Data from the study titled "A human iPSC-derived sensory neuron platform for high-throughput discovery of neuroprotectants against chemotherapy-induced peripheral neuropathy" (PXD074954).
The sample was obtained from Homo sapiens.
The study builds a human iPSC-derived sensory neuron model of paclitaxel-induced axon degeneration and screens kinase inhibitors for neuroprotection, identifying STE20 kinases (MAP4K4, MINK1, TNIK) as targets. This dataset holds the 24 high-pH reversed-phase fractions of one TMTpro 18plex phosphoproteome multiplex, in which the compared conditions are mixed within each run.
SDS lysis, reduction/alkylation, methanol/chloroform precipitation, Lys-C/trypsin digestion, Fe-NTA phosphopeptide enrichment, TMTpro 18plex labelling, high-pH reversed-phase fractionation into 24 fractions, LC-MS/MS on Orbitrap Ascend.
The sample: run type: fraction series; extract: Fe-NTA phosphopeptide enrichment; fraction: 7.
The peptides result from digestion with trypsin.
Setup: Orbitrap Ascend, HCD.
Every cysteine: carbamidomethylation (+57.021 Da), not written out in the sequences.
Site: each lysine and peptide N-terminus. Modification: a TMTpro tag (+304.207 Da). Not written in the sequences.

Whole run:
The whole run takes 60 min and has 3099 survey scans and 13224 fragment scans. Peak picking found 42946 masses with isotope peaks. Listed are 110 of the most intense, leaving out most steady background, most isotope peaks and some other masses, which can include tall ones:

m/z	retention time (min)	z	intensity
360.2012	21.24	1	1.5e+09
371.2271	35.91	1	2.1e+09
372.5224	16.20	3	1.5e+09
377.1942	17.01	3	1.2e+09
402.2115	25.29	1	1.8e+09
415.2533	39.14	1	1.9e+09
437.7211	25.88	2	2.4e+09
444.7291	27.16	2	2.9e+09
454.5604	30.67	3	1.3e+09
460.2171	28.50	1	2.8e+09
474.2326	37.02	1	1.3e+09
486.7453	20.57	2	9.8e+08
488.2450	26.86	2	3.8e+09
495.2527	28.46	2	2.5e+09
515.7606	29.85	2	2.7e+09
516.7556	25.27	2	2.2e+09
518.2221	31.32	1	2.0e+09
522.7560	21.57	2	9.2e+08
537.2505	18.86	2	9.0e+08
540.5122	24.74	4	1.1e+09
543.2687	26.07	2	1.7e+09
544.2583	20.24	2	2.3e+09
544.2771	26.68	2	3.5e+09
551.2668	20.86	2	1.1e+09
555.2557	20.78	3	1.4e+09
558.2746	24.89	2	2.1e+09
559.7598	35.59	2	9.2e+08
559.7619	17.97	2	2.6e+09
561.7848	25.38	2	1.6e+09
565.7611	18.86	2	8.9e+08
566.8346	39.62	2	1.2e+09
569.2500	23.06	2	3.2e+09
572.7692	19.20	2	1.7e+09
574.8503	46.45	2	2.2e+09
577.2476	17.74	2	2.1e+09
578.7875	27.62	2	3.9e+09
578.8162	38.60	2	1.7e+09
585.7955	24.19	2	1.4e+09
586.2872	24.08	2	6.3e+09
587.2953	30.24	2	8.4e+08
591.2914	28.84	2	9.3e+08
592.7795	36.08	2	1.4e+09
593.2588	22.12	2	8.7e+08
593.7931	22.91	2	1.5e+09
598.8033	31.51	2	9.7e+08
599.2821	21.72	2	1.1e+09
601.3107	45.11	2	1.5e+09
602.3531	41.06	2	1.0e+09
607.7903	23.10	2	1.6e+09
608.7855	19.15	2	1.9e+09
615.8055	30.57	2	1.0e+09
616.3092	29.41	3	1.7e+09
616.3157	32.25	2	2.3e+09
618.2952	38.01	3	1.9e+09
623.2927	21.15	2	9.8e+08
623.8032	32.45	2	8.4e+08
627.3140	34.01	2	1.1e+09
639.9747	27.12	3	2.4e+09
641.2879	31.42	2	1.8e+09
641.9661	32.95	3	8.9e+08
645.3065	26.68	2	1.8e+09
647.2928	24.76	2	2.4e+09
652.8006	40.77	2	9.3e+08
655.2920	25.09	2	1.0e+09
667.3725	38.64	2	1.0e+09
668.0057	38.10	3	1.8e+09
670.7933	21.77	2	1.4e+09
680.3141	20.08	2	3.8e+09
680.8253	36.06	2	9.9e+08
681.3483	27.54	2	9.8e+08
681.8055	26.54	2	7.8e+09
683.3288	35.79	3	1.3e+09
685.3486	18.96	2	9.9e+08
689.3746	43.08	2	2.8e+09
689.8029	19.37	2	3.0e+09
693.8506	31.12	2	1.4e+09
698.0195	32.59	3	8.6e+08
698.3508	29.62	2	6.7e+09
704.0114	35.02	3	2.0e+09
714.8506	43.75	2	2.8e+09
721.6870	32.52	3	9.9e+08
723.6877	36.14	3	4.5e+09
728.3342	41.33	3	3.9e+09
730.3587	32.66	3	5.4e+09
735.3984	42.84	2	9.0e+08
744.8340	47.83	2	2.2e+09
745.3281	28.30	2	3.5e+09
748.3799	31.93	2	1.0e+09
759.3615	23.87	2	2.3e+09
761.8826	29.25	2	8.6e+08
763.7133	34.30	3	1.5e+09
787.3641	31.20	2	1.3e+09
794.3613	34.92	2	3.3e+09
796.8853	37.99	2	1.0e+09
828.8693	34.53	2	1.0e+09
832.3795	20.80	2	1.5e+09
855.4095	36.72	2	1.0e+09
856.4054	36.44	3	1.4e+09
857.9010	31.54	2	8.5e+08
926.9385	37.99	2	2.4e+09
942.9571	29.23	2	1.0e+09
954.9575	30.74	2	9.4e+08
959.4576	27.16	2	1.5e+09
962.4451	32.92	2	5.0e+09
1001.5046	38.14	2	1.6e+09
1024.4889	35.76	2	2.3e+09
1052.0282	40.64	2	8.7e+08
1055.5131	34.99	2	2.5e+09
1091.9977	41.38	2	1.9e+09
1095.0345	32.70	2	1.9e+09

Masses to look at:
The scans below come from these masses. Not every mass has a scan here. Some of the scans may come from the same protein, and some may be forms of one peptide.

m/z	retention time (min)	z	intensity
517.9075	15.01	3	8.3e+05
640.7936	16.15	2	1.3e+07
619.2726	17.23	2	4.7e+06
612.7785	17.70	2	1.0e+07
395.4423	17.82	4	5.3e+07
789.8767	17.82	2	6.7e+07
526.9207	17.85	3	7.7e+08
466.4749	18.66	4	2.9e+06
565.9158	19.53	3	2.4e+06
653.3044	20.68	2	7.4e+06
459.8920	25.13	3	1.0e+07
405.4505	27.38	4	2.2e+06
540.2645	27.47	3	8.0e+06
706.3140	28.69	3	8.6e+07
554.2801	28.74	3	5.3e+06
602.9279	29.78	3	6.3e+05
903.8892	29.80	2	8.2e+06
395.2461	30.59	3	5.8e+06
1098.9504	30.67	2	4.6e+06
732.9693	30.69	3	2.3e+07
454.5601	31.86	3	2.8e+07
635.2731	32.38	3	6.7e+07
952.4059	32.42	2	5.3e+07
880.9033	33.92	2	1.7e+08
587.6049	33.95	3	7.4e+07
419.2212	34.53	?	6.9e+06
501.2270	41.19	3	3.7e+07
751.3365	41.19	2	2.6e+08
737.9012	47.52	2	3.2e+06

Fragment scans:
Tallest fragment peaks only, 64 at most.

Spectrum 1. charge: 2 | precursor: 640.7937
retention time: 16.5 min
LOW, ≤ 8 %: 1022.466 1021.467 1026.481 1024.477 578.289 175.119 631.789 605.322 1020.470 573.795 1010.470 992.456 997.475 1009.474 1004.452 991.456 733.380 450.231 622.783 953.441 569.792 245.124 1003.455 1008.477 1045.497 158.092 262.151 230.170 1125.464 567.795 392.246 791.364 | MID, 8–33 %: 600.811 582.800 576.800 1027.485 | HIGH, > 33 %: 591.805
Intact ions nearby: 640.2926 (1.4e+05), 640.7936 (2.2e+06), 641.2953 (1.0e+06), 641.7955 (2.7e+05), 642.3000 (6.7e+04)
What each peak is: y1 175.119, y2 262.151, y4 450.231, y5 578.289, b1 392.246, y1-NH3 158.092, y2-NH3 245.124, y8-H3PO4 791.364, b4-H3PO4 605.322, b5-H3PO4 733.380, precursor-H3PO4++ 591.805, precursor-H2O++ 631.789
Best candidate: SGSS[Phospho]QSTSR (50%) / SGS[Phospho]SQSTSR (45%)
The doubt is over which residue is modified.

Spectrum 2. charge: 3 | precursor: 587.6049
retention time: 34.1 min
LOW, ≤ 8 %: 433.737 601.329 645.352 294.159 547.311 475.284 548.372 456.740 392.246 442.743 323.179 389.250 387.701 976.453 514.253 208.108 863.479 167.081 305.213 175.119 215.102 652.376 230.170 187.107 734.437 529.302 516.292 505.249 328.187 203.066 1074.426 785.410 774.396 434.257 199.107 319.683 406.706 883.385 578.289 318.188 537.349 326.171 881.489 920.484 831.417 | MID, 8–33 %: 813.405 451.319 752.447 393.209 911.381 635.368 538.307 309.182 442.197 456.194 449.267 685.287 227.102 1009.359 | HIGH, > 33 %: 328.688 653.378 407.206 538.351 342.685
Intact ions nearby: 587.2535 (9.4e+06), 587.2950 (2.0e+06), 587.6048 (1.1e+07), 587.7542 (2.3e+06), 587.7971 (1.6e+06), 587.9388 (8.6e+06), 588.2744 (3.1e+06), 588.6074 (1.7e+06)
What each peak is: y1 451.319, y2 538.351, y3 653.378, y4 752.447, y5 881.489, y9++ 685.287, b1 392.246, b2 449.267, b6 1009.359, y3-H2O 635.368, y3-H2O++ 318.188, y4-H2O 734.437, y5-H2O 863.479, b6-H3PO4 911.381, internal PEV 326.171, intact tag 305.213
Best candidate: SGS[Phospho]S[Phospho]PEVDSK (95%)

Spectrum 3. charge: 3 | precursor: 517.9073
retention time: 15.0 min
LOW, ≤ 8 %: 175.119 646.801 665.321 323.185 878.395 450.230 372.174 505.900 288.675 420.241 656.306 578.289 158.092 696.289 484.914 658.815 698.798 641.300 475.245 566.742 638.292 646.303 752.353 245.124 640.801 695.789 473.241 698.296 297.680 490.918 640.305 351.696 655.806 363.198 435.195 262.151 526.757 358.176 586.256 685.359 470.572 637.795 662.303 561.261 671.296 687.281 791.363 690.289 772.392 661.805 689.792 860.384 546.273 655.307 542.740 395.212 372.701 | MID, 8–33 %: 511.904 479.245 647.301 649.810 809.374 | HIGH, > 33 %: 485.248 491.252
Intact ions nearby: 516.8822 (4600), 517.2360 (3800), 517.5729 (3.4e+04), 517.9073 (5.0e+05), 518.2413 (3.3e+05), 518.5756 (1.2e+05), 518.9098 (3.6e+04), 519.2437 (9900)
What each peak is: y1 175.119, y2 262.151, y3 363.198, y4 450.230, y5 578.289, y6 665.321, y7 752.353, y8 809.374, y10++ 566.742, b1 420.241, b2++ 288.675, b3++ 372.174, y1-NH3 158.092, y2-NH3 245.124, y5-NH3 561.261, y8-H2O 791.363, y9-H3PO4 878.395, b3-H3PO4++ 323.185, b4-H3PO4++ 351.696, b5-H3PO4++ 395.212, b5-H2O++ 435.195, b7-H2O++ 542.740, b8-H3PO4++ 546.273, b8-H2O++ 586.256, precursor-H3PO4+++ 485.248, precursor-H2O+++ 511.904
Best candidate: DRS[Phospho]GSSQSTSR (99%)

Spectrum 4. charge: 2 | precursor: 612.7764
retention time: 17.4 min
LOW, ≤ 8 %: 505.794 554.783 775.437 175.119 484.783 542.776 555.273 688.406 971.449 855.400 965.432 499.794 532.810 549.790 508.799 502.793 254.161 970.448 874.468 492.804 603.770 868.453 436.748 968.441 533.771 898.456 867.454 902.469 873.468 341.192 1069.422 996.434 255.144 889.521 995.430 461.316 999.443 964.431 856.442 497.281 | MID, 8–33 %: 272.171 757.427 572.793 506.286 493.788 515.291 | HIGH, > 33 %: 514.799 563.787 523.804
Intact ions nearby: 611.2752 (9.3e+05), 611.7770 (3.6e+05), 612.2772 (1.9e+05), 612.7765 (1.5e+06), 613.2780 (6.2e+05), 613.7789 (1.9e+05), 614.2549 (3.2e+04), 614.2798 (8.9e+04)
What each peak is: y1 175.119, y2 272.171, b1 461.316, y2-H2O 254.161, y2-NH3 255.144, y3-H3PO4 341.192, b4-H3PO4 688.406, b5-H3PO4 855.400, precursor-H3PO4++ 563.787, precursor-H2O++ 603.770
Best candidate: RS[Phospho]ASS[Phospho]PR (55%) / RSAS[Phospho]S[Phospho]PR (40%)
The doubt is over which residue is modified.

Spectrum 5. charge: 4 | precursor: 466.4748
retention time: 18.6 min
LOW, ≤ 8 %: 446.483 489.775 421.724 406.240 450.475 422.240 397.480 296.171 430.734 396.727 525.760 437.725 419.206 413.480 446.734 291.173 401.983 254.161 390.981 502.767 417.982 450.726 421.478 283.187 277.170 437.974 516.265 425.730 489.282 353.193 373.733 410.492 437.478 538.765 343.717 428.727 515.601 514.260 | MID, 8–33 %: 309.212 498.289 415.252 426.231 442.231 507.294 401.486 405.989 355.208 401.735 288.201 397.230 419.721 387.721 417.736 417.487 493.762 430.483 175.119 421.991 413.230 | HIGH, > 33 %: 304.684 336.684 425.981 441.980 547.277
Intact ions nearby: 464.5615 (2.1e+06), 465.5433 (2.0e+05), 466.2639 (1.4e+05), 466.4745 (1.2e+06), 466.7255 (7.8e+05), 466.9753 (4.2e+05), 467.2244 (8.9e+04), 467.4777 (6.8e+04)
What each peak is: y1 175.119, y3 419.206, y5++ 336.684, b2++ 309.212, b3++ 373.733, y3-CH4SO 355.208, y5-CH4SO++ 304.684, y7-H3PO4++ 419.721, b4-H3PO4++ 415.252, b6-H3PO4++ 547.277, precursor-H3PO4++++ 441.980, precursor-CH4SO++++ 450.475, precursor-H3PO4++++ isotope 442.231, precursor-CH4SO++++ isotope 450.726
Best candidate: RRET[Phospho]PS[Phospho]PRPM[Oxidation]R (99%)

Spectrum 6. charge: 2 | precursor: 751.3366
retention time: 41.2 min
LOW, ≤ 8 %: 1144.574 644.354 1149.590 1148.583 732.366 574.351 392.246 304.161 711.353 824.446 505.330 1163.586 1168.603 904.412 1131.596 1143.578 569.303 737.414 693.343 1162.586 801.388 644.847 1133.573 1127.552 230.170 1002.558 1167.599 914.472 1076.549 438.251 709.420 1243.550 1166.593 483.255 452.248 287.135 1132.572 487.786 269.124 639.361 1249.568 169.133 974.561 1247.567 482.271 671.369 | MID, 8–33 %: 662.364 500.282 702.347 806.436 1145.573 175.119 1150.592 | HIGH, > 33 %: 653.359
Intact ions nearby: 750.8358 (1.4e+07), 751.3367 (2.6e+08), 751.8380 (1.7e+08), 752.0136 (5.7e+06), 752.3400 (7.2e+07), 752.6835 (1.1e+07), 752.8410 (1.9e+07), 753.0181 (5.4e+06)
What each peak is: y1 175.119, y2 304.161, y4 500.282, b1 392.246, b2 505.330, y2-NH3 287.135, y4-H2O 482.271, y4-NH3 483.255, y5-H3PO4 569.303, y6-H3PO4 732.366, b3-H3PO4 574.351, b4-H3PO4 737.414, b5-H3PO4 904.412, precursor-H3PO4++ 702.347
Best candidate: SLS[Phospho]YS[Phospho]PVER (99%)

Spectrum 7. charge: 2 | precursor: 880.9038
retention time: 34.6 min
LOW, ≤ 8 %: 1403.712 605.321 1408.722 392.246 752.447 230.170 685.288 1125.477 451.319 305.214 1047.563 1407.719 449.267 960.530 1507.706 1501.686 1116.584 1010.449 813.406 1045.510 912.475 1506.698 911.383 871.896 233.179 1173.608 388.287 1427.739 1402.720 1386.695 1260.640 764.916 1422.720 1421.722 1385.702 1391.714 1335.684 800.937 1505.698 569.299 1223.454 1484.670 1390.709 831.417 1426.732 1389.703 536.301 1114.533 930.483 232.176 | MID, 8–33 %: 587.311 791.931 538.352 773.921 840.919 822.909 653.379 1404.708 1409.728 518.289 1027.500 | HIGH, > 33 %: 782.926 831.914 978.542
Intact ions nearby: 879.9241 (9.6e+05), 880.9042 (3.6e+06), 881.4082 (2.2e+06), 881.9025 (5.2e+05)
The same neutral mass as scan 2, in a different charge state and at about the same time. Recurring here: that scan's b1, b2, y1, y2, y3, y4 and y9++.
What each peak is: y1 451.319, y2 538.352, y3 653.379, y4 752.447, y6 978.542, y9++ 685.288, b1 392.246, b2 449.267, b8 1223.454, y6-H2O 960.530, y7-H3PO4 1047.563, b3-H3PO4 518.289, b6-H3PO4 911.383, b7-H3PO4 1010.449, b8-H3PO4 1125.477, precursor-H3PO4++ 831.914, precursor-H2O++ 871.896, intact tag 305.214
Best candidate: SGS[Phospho]S[Phospho]PEVDSK (90%) / S[Phospho]GSS[Phospho]PEVDSK (5%)
The doubt is over which residue is modified.

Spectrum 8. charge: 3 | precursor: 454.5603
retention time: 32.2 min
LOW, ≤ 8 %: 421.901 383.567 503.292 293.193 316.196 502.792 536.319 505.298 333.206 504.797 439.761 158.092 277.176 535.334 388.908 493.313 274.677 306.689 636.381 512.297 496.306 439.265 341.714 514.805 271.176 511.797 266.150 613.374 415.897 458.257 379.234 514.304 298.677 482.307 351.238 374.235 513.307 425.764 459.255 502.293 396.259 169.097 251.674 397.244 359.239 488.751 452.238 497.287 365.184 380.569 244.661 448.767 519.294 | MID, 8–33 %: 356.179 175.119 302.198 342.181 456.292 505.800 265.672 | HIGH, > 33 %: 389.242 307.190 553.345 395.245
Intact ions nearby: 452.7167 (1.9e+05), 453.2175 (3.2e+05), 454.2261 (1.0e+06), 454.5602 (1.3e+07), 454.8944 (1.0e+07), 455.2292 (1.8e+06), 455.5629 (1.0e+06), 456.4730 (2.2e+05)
What each peak is: y1 175.119, y3 359.239, y4 456.292, y5 553.345, y5++ 277.176, y1-NH3 158.092, y2-NH3 271.176, y4-NH3 439.265, y5-NH3 536.319, y6-H3PO4 636.381, b2-H3PO4++ 265.672, b3-H3PO4++ 356.179, b6-H3PO4++ 488.751, precursor-H3PO4+++ 421.901, internal PPA 266.150, internal PPAI 379.234
Best candidate: S[Phospho]RT[Phospho]PPAIR (99%)

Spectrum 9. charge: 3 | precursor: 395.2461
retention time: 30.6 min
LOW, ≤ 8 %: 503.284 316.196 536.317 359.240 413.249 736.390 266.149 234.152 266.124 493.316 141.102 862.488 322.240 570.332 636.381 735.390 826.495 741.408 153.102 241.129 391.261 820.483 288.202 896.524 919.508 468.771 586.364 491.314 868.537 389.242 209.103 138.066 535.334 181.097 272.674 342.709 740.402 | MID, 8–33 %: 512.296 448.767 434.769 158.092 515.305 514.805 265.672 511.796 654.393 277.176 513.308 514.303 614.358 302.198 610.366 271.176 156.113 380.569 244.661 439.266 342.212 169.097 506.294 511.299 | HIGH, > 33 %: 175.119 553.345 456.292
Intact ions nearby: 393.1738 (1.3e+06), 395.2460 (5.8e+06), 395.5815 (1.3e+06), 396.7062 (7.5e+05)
Relative to scan 8, this peptide measures about 177.94 Da lighter. Recurring here: that scan's y1, y3, y4, y5 and y5++.
What each peak is: y1 175.119, y2 288.202, y3 359.240, y4 456.292, y5 553.345, y5++ 277.176, y6 654.393, b2++ 265.672, b3++ 316.196, b5++ 413.249, b6 896.524, b6++ 448.767, y1-NH3 158.092, y2-NH3 271.176, y3-NH3 342.212, y4-NH3 439.266, y5-NH3 536.317, y6-H2O 636.381, b2-NH3 513.308, b3-NH3 614.358, precursor-H2O+++ 389.242, internal PA-CO 141.102, internal PA 169.097, internal PPA 266.149
Best candidate: S[Dehydrated]RTPPAIR (90%)

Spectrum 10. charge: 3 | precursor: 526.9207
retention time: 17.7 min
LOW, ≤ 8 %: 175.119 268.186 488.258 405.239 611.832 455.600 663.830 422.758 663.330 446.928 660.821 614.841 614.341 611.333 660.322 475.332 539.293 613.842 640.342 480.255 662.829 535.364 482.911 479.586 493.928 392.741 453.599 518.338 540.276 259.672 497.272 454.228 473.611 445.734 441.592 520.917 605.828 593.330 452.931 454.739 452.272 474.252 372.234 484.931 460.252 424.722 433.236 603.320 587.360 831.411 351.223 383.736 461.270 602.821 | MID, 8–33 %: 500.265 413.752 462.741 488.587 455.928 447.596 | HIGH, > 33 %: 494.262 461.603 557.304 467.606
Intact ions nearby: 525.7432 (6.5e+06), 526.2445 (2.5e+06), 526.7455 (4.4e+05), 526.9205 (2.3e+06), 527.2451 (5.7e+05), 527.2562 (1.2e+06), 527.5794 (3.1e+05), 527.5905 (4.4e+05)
What each peak is: y1 175.119, y4 460.252, y5 557.304, b2 518.338, b2++ 259.672, y5-H2O 539.293, y5-NH3 540.276, y6-H3PO4 640.342, b3-H3PO4 587.360, b4-H3PO4++ 372.234, b5-H3PO4++ 462.741, precursor-H3PO4+++ 494.262, precursor-H2O+++ 520.917
Best candidate: GRS[Phospho]RT[Phospho]PPTSR (99%)

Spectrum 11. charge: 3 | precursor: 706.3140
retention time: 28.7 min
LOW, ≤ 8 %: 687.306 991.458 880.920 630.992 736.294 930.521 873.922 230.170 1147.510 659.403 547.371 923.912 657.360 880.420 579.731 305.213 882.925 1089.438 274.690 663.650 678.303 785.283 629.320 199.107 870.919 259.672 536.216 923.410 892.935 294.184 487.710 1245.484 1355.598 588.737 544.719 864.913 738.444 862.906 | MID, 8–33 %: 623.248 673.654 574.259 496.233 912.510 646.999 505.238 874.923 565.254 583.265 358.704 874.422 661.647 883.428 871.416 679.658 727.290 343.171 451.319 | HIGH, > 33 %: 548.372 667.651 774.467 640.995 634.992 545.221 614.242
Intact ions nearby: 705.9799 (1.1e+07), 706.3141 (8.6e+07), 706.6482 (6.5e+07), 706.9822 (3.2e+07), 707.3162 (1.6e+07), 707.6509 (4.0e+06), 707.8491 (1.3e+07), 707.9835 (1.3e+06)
What each peak is: y1 451.319, y2 548.372, y2++ 274.690, y4 774.467, b2++ 259.672, b3++ 343.171, b5++ 487.710, b6 1089.438, b6++ 545.221, b7++ 588.737, b10++ 785.283, y3-H2O 659.403, y6-H3PO4 930.521, b3-H3PO4++ 294.184, b4-H3PO4++ 358.704, b6-H3PO4 991.458, b6-H3PO4++ 496.233, b6-H2O++ 536.216, b7-H2O++ 579.731, b8-H3PO4 1245.484, b8-H3PO4++ 623.248, b10-H3PO4++ 736.294, precursor-H3PO4+++ 673.654, intact tag 305.213
Best candidate: GRS[Phospho]ECDSS[Phospho]PEPK (70%) / GRS[Phospho]ECDS[Phospho]SPEPK (30%)
The doubt is over which residue is modified.

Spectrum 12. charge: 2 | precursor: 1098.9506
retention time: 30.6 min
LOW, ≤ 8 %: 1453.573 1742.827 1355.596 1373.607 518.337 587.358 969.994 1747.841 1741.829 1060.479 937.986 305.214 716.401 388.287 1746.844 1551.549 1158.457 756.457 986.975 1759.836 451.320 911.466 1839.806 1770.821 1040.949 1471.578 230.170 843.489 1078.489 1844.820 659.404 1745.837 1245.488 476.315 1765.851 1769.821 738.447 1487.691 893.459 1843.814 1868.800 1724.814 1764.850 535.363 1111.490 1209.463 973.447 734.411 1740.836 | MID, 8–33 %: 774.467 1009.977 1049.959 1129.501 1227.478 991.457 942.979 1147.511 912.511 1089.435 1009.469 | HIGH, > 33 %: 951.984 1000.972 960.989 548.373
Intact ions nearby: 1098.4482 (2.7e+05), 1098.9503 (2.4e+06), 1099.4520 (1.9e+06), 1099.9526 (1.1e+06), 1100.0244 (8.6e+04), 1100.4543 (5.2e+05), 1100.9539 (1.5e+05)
What each peak is: y1 451.320, y2 548.373, y4 774.467, b2 518.337, b6 1089.435, y3-H2O 659.404, y4-H2O 756.457, y5-H3PO4 843.489, b3-H3PO4 587.358, b4-H3PO4 716.401, b6-H3PO4 991.457, b7-H3PO4 1158.457, b10-H3PO4 1551.549, precursor-H3PO4++ 1049.959, intact tag 305.214
Best candidate: GRS[Phospho]ECDS[Phospho]S[Phospho]PEPK (95%)

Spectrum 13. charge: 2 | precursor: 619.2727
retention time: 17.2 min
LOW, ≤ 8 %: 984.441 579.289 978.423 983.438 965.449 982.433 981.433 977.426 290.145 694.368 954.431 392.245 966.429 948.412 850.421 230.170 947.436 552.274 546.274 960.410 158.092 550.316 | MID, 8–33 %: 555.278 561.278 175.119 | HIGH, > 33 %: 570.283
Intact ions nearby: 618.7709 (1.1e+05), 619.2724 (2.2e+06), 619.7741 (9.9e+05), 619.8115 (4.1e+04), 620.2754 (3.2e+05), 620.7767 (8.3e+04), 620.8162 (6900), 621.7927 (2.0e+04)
What each peak is: y1 175.119, y2 290.145, b1 392.245, b3 550.316, b5 694.368, y1-NH3 158.092, b7-H3PO4 850.421, b8-H3PO4 965.449, precursor-H3PO4++ 570.283
Best candidate: SASGSSS[Phospho]DR (60%) / SASGSS[Phospho]SDR (35%)
The doubt is over which residue is modified.

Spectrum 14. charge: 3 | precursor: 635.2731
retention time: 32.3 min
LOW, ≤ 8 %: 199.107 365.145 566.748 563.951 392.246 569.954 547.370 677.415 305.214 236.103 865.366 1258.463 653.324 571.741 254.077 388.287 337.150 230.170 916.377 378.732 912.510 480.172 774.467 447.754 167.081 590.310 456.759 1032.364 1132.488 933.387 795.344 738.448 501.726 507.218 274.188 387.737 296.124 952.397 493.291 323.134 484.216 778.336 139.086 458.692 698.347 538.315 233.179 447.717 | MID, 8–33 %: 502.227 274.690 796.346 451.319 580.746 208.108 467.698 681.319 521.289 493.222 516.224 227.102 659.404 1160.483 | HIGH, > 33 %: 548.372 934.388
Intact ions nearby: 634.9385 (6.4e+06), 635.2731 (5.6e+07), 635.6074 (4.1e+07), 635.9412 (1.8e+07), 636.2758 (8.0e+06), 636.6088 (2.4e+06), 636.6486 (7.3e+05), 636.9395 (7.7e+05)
Compared with scan 12, this peptide measures about 293.09 Da lighter. Recurring here: scan 12's y1, y2 and y4. Shifted by that mass: scan 12's b6 to 796.346 (b4 here).
What each peak is: y1 451.319, y2 548.372, y2++ 274.690, y3 677.415, y4 774.467, y4++ 387.737, b1 392.246, b2 521.289, b3 681.319, b4 796.346, y3-H2O 659.404, y4-H2O++ 378.732, b4-H2O 778.336, b5-H3PO4 865.366, b6-H3PO4 1032.364, b8-H3PO4 1258.463, a2 493.291, a3 653.324, internal PE-CO 199.107, internal PE 227.102, intact tag 305.214
Best candidate: SECDS[Phospho]S[Phospho]PEPK (99%)

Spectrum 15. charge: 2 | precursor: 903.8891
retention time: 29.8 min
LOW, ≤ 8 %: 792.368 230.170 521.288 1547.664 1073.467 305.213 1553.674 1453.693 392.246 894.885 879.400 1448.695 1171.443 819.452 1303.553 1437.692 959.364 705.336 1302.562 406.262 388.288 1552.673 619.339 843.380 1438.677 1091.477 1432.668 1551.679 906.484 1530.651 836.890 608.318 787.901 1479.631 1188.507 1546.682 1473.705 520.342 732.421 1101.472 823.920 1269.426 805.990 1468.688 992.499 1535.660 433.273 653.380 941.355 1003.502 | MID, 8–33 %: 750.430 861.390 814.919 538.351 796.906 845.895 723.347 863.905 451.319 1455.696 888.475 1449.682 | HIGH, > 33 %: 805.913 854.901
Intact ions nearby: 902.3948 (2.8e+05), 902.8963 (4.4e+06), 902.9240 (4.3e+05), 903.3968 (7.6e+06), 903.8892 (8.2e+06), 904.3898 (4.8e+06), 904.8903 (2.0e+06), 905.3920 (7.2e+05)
What each peak is: y1 451.319, y2 538.351, y3 653.380, y4 750.430, b1 392.246, b2 521.288, b3 608.318, b4 723.347, b8 1269.426, y2-H2O 520.342, y4-H2O 732.421, y5-H3PO4 819.452, y7-H3PO4 1101.472, y8-H3PO4 1188.507, b4-H2O 705.336, b5-H3PO4 792.368, b6-H3PO4 959.364, b8-H3PO4 1171.443, precursor-H3PO4++ 854.901, precursor-H2O++ 894.885, intact tag 305.213
Best candidate: SESDS[Phospho]S[Phospho]PDSK (99%)

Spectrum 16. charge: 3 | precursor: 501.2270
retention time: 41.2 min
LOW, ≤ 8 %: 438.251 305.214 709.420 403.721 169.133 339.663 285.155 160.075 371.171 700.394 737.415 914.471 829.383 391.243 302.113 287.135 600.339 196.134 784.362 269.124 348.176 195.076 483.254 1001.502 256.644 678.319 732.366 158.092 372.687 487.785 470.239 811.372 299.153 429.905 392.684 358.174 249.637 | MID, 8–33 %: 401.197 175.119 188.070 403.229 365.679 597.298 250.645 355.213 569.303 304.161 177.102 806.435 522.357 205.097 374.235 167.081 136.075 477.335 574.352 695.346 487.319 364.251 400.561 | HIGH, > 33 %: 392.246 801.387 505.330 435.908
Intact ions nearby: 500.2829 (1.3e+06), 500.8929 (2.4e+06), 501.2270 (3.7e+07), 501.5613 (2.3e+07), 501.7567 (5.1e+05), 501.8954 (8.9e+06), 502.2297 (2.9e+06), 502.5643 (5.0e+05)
Same neutral mass as scan 6, at another charge and at about the same time. Recurring here: that scan's b1, b2, y1 and y2.
What each peak is: y1 175.119, y2 304.161, y3 403.229, y4++ 250.645, b1 392.246, b2 505.330, y1-NH3 158.092, y2-NH3 287.135, y4-NH3 483.254, y5-H3PO4 569.303, y5-H3PO4++ 285.155, y6-H3PO4 732.366, b2-H2O 487.319, b3-H3PO4 574.352, b4-H3PO4 737.415, a1 364.251, a2 477.335, Y immonium 136.075, intact tag 305.214
Best candidate: SLS[Phospho]YS[Phospho]PVER (99%)

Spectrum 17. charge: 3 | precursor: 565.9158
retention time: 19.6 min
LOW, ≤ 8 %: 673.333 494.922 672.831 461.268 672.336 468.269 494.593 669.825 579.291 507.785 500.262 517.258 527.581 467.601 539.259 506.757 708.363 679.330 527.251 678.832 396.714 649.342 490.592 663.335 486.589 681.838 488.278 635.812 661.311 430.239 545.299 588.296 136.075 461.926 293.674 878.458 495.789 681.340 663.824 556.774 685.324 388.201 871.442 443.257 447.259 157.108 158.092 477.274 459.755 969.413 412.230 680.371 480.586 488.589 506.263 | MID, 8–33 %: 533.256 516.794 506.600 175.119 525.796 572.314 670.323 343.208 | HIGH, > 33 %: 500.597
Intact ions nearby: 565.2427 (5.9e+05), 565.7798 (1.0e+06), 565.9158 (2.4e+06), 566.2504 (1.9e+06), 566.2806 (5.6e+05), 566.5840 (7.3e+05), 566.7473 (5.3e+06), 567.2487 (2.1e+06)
What each peak is: y1 175.119, y3 343.208, y4 430.239, y5++ 293.674, y1-H2O 157.108, y1-NH3 158.092, y4-H2O 412.230, y7-H3PO4++ 396.714, y9-H3PO4++ 506.757, b3-H3PO4 488.278, b4-H3PO4 545.299, b5-H3PO4 708.363, precursor-H3PO4+++ 533.256, Y immonium 136.075
Best candidate: GGS[Phospho]GYHS[Phospho]RSPAR (60%) / GGS[Phospho]GYHSRS[Phospho]PAR (35%)
The doubt is over which residue is modified.

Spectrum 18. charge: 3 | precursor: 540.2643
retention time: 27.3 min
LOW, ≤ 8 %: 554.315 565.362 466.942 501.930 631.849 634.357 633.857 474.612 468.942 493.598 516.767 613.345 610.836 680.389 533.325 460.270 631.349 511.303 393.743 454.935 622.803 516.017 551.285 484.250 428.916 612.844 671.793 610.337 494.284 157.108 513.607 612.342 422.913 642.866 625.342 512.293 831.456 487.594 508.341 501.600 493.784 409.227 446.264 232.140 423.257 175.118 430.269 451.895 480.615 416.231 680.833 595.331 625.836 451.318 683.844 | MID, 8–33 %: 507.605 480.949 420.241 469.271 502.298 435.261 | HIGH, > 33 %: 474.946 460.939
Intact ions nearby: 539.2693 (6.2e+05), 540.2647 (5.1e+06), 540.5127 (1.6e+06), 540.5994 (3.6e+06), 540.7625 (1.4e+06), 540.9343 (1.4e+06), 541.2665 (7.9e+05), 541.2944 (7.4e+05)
What each peak is: y1 175.118, y2 232.140, b1 420.241, b2 533.325, b4++ 393.743, b5++ 484.250, y1-H2O 157.108, y5-H3PO4 554.315, y9-H3PO4++ 551.285, b5-H3PO4++ 435.261, precursor-H3PO4+++ 507.605
Best candidate: DIPRT[Phospho]PS[Phospho]RGR (99%)

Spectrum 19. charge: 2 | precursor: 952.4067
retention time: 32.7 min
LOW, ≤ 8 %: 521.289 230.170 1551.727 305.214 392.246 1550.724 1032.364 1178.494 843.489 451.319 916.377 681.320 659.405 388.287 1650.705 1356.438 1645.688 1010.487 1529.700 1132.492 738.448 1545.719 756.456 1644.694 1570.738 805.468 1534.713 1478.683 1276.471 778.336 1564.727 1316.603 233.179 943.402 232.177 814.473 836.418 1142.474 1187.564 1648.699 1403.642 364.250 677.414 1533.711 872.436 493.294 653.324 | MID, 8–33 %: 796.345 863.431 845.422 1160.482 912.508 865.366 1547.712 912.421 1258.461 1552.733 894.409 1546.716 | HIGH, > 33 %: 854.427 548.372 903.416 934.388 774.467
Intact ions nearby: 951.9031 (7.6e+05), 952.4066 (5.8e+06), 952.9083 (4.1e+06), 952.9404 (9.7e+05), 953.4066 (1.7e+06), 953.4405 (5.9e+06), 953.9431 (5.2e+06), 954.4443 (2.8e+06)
Same neutral mass as scan 14, in a different charge state and at about the same time. Shared peaks include that scan's b1, b2, b3, b4, y1, y2, y3 and y4.
What each peak is: y1 451.319, y2 548.372, y3 677.414, y4 774.467, b1 392.246, b2 521.289, b3 681.320, b4 796.345, b8 1356.438, y3-H2O 659.405, y4-H2O 756.456, y5-H3PO4 843.489, y6-H3PO4 1010.487, b4-H2O 778.336, b5-H3PO4 865.366, b6-H3PO4 1032.364, b8-H3PO4 1258.461, a1 364.250, a2 493.294, a3 653.324, precursor-H3PO4++ 903.416, precursor-H2O++ 943.402, intact tag 305.214
Best candidate: SECDS[Phospho]S[Phospho]PEPK (99%)

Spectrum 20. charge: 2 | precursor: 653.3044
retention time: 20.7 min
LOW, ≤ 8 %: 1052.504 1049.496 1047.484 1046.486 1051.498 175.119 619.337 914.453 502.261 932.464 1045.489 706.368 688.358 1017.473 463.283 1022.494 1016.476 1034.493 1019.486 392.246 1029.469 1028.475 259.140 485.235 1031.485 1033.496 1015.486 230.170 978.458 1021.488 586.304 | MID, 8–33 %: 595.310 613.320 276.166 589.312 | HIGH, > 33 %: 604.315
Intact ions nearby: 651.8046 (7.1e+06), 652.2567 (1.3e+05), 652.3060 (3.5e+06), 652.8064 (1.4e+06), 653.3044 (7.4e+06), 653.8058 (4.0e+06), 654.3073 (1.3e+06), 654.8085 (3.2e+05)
What each peak is: y1 175.119, y2 276.166, y4 502.261, b1 392.246, b2 463.283, y2-NH3 259.140, y4-NH3 485.235, b4-H2O 619.337, b5-H3PO4 706.368, b7-H3PO4 932.464, precursor-H3PO4++ 604.315
Best candidate: SASSS[Phospho]PETR (40%) / SAS[Phospho]SSPETR (35%) / SASS[Phospho]SPETR (25%)
The doubt is over which residue is modified.

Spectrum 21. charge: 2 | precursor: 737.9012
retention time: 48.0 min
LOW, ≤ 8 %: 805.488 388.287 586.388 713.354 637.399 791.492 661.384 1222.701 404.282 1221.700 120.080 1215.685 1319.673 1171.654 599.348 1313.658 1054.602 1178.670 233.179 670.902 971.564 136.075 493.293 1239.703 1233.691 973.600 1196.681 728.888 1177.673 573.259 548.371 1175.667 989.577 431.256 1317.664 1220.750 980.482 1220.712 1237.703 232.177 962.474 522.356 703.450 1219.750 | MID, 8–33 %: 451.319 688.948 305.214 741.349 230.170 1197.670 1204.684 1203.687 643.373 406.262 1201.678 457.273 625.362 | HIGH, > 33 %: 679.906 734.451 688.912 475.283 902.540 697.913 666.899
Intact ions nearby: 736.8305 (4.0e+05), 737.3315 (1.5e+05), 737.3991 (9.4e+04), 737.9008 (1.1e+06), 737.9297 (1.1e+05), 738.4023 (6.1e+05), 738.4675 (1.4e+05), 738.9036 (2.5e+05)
What each peak is: y1 451.319, y2 637.399, y3 734.451, y4 805.488, y5 902.540, b1 406.262, b2 573.259, b4 741.349, y6-H3PO4 971.564, b2-H3PO4 475.283, b4-H3PO4 643.373, a4 713.354, precursor-H3PO4++ 688.912, precursor-H2O++ 728.888, intact tag 305.214
Best candidate: TS[Phospho]PAPWK (99%)

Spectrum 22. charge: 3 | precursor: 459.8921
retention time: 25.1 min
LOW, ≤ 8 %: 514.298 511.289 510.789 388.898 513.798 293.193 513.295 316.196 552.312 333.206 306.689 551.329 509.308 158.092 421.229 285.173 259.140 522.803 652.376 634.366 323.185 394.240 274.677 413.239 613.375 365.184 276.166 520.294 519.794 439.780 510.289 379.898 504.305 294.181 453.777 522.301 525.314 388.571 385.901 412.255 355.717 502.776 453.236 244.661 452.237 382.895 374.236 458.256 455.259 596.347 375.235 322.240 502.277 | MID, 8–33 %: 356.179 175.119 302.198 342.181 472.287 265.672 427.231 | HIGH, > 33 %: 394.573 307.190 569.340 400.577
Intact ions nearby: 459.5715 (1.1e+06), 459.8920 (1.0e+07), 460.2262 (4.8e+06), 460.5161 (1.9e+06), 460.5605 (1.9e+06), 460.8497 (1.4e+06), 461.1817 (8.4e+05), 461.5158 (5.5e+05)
What each peak is: y1 175.119, y2 276.166, y3 375.235, y4 472.287, y5 569.340, y5++ 285.173, y1-NH3 158.092, y2-NH3 259.140, y4-NH3 455.259, y5-H2O 551.329, y5-NH3 552.312, y6-H3PO4 652.376, b2-H3PO4++ 265.672, b3-H3PO4++ 356.179, precursor-H3PO4+++ 427.231, internal PPV 294.181
Best candidate: S[Phospho]RT[Phospho]PPVTR (99%)

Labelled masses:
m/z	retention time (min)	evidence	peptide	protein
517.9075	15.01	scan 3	DRS[Phospho]GSSQSTSR	SRRM2
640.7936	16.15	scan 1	SGSS[Phospho]QSTSR (site uncertain)	SRRM2
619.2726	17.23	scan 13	SASGSSS[Phospho]DR (site uncertain)	SRRM2
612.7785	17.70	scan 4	RS[Phospho]ASS[Phospho]PR (site uncertain)	SRRM2 (or a close relative)
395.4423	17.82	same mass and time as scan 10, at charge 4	GRS[Phospho]RT[Phospho]PPTSR	SRRM2
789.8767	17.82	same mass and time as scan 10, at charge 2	GRS[Phospho]RT[Phospho]PPTSR	SRRM2
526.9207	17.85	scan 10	GRS[Phospho]RT[Phospho]PPTSR	SRRM2
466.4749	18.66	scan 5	RRET[Phospho]PS[Phospho]PRPM[Oxidation]R	SRRM2
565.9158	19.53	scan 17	GGS[Phospho]GYHS[Phospho]RSPAR (site uncertain)	SRRM2
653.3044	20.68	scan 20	SASSS[Phospho]PETR (site uncertain)	SRRM2
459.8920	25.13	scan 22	S[Phospho]RT[Phospho]PPVTR	SRRM2
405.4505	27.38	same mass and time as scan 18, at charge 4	DIPRT[Phospho]PS[Phospho]RGR	SRRM2
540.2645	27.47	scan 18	DIPRT[Phospho]PS[Phospho]RGR	SRRM2
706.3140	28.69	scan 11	GRS[Phospho]ECDSS[Phospho]PEPK (site uncertain)	SRRM2
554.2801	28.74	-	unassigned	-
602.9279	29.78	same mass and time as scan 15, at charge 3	SESDS[Phospho]S[Phospho]PDSK	SRRM2
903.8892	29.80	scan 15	SESDS[Phospho]S[Phospho]PDSK	SRRM2
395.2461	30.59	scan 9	S[Dehydrated]RTPPAIR	SRRM2
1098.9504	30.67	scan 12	GRS[Phospho]ECDS[Phospho]S[Phospho]PEPK	SRRM2
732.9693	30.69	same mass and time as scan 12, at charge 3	GRS[Phospho]ECDS[Phospho]S[Phospho]PEPK	SRRM2
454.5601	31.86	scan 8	S[Phospho]RT[Phospho]PPAIR	SRRM2
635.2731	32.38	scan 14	SECDS[Phospho]S[Phospho]PEPK	SRRM2
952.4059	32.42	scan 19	SECDS[Phospho]S[Phospho]PEPK	SRRM2
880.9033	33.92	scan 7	SGS[Phospho]S[Phospho]PEVDSK (site uncertain)	SRRM2
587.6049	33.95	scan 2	SGS[Phospho]S[Phospho]PEVDSK	SRRM2
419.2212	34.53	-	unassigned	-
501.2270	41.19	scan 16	SLS[Phospho]YS[Phospho]PVER	SRRM2
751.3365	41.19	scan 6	SLS[Phospho]YS[Phospho]PVER	SRRM2
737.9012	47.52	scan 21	TS[Phospho]PAPWK	SRRM2

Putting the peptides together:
- Scans 1, 2, 3, 4, 5, 6, 7, 8, 9, 10, 11, 12, 13, 14, 15, 16, 17, 18, 19, 20, 21 and 22: 17 peptides of Serine/arginine repetitive matrix protein 2 (SRRM2, Q9UQ35). These scans cover residues 1468-1487, 1557-1566, 1579-1588, 1709-1717, 1746-1752, 1789-1799, 1816-1827, 1840-1849, 1856-1862, 1925-1932, 2020-2027, 2079-2087, 2690-2698 and 2735-2745 of its 2752 residues. 1 of the peptides could also come from a close relative.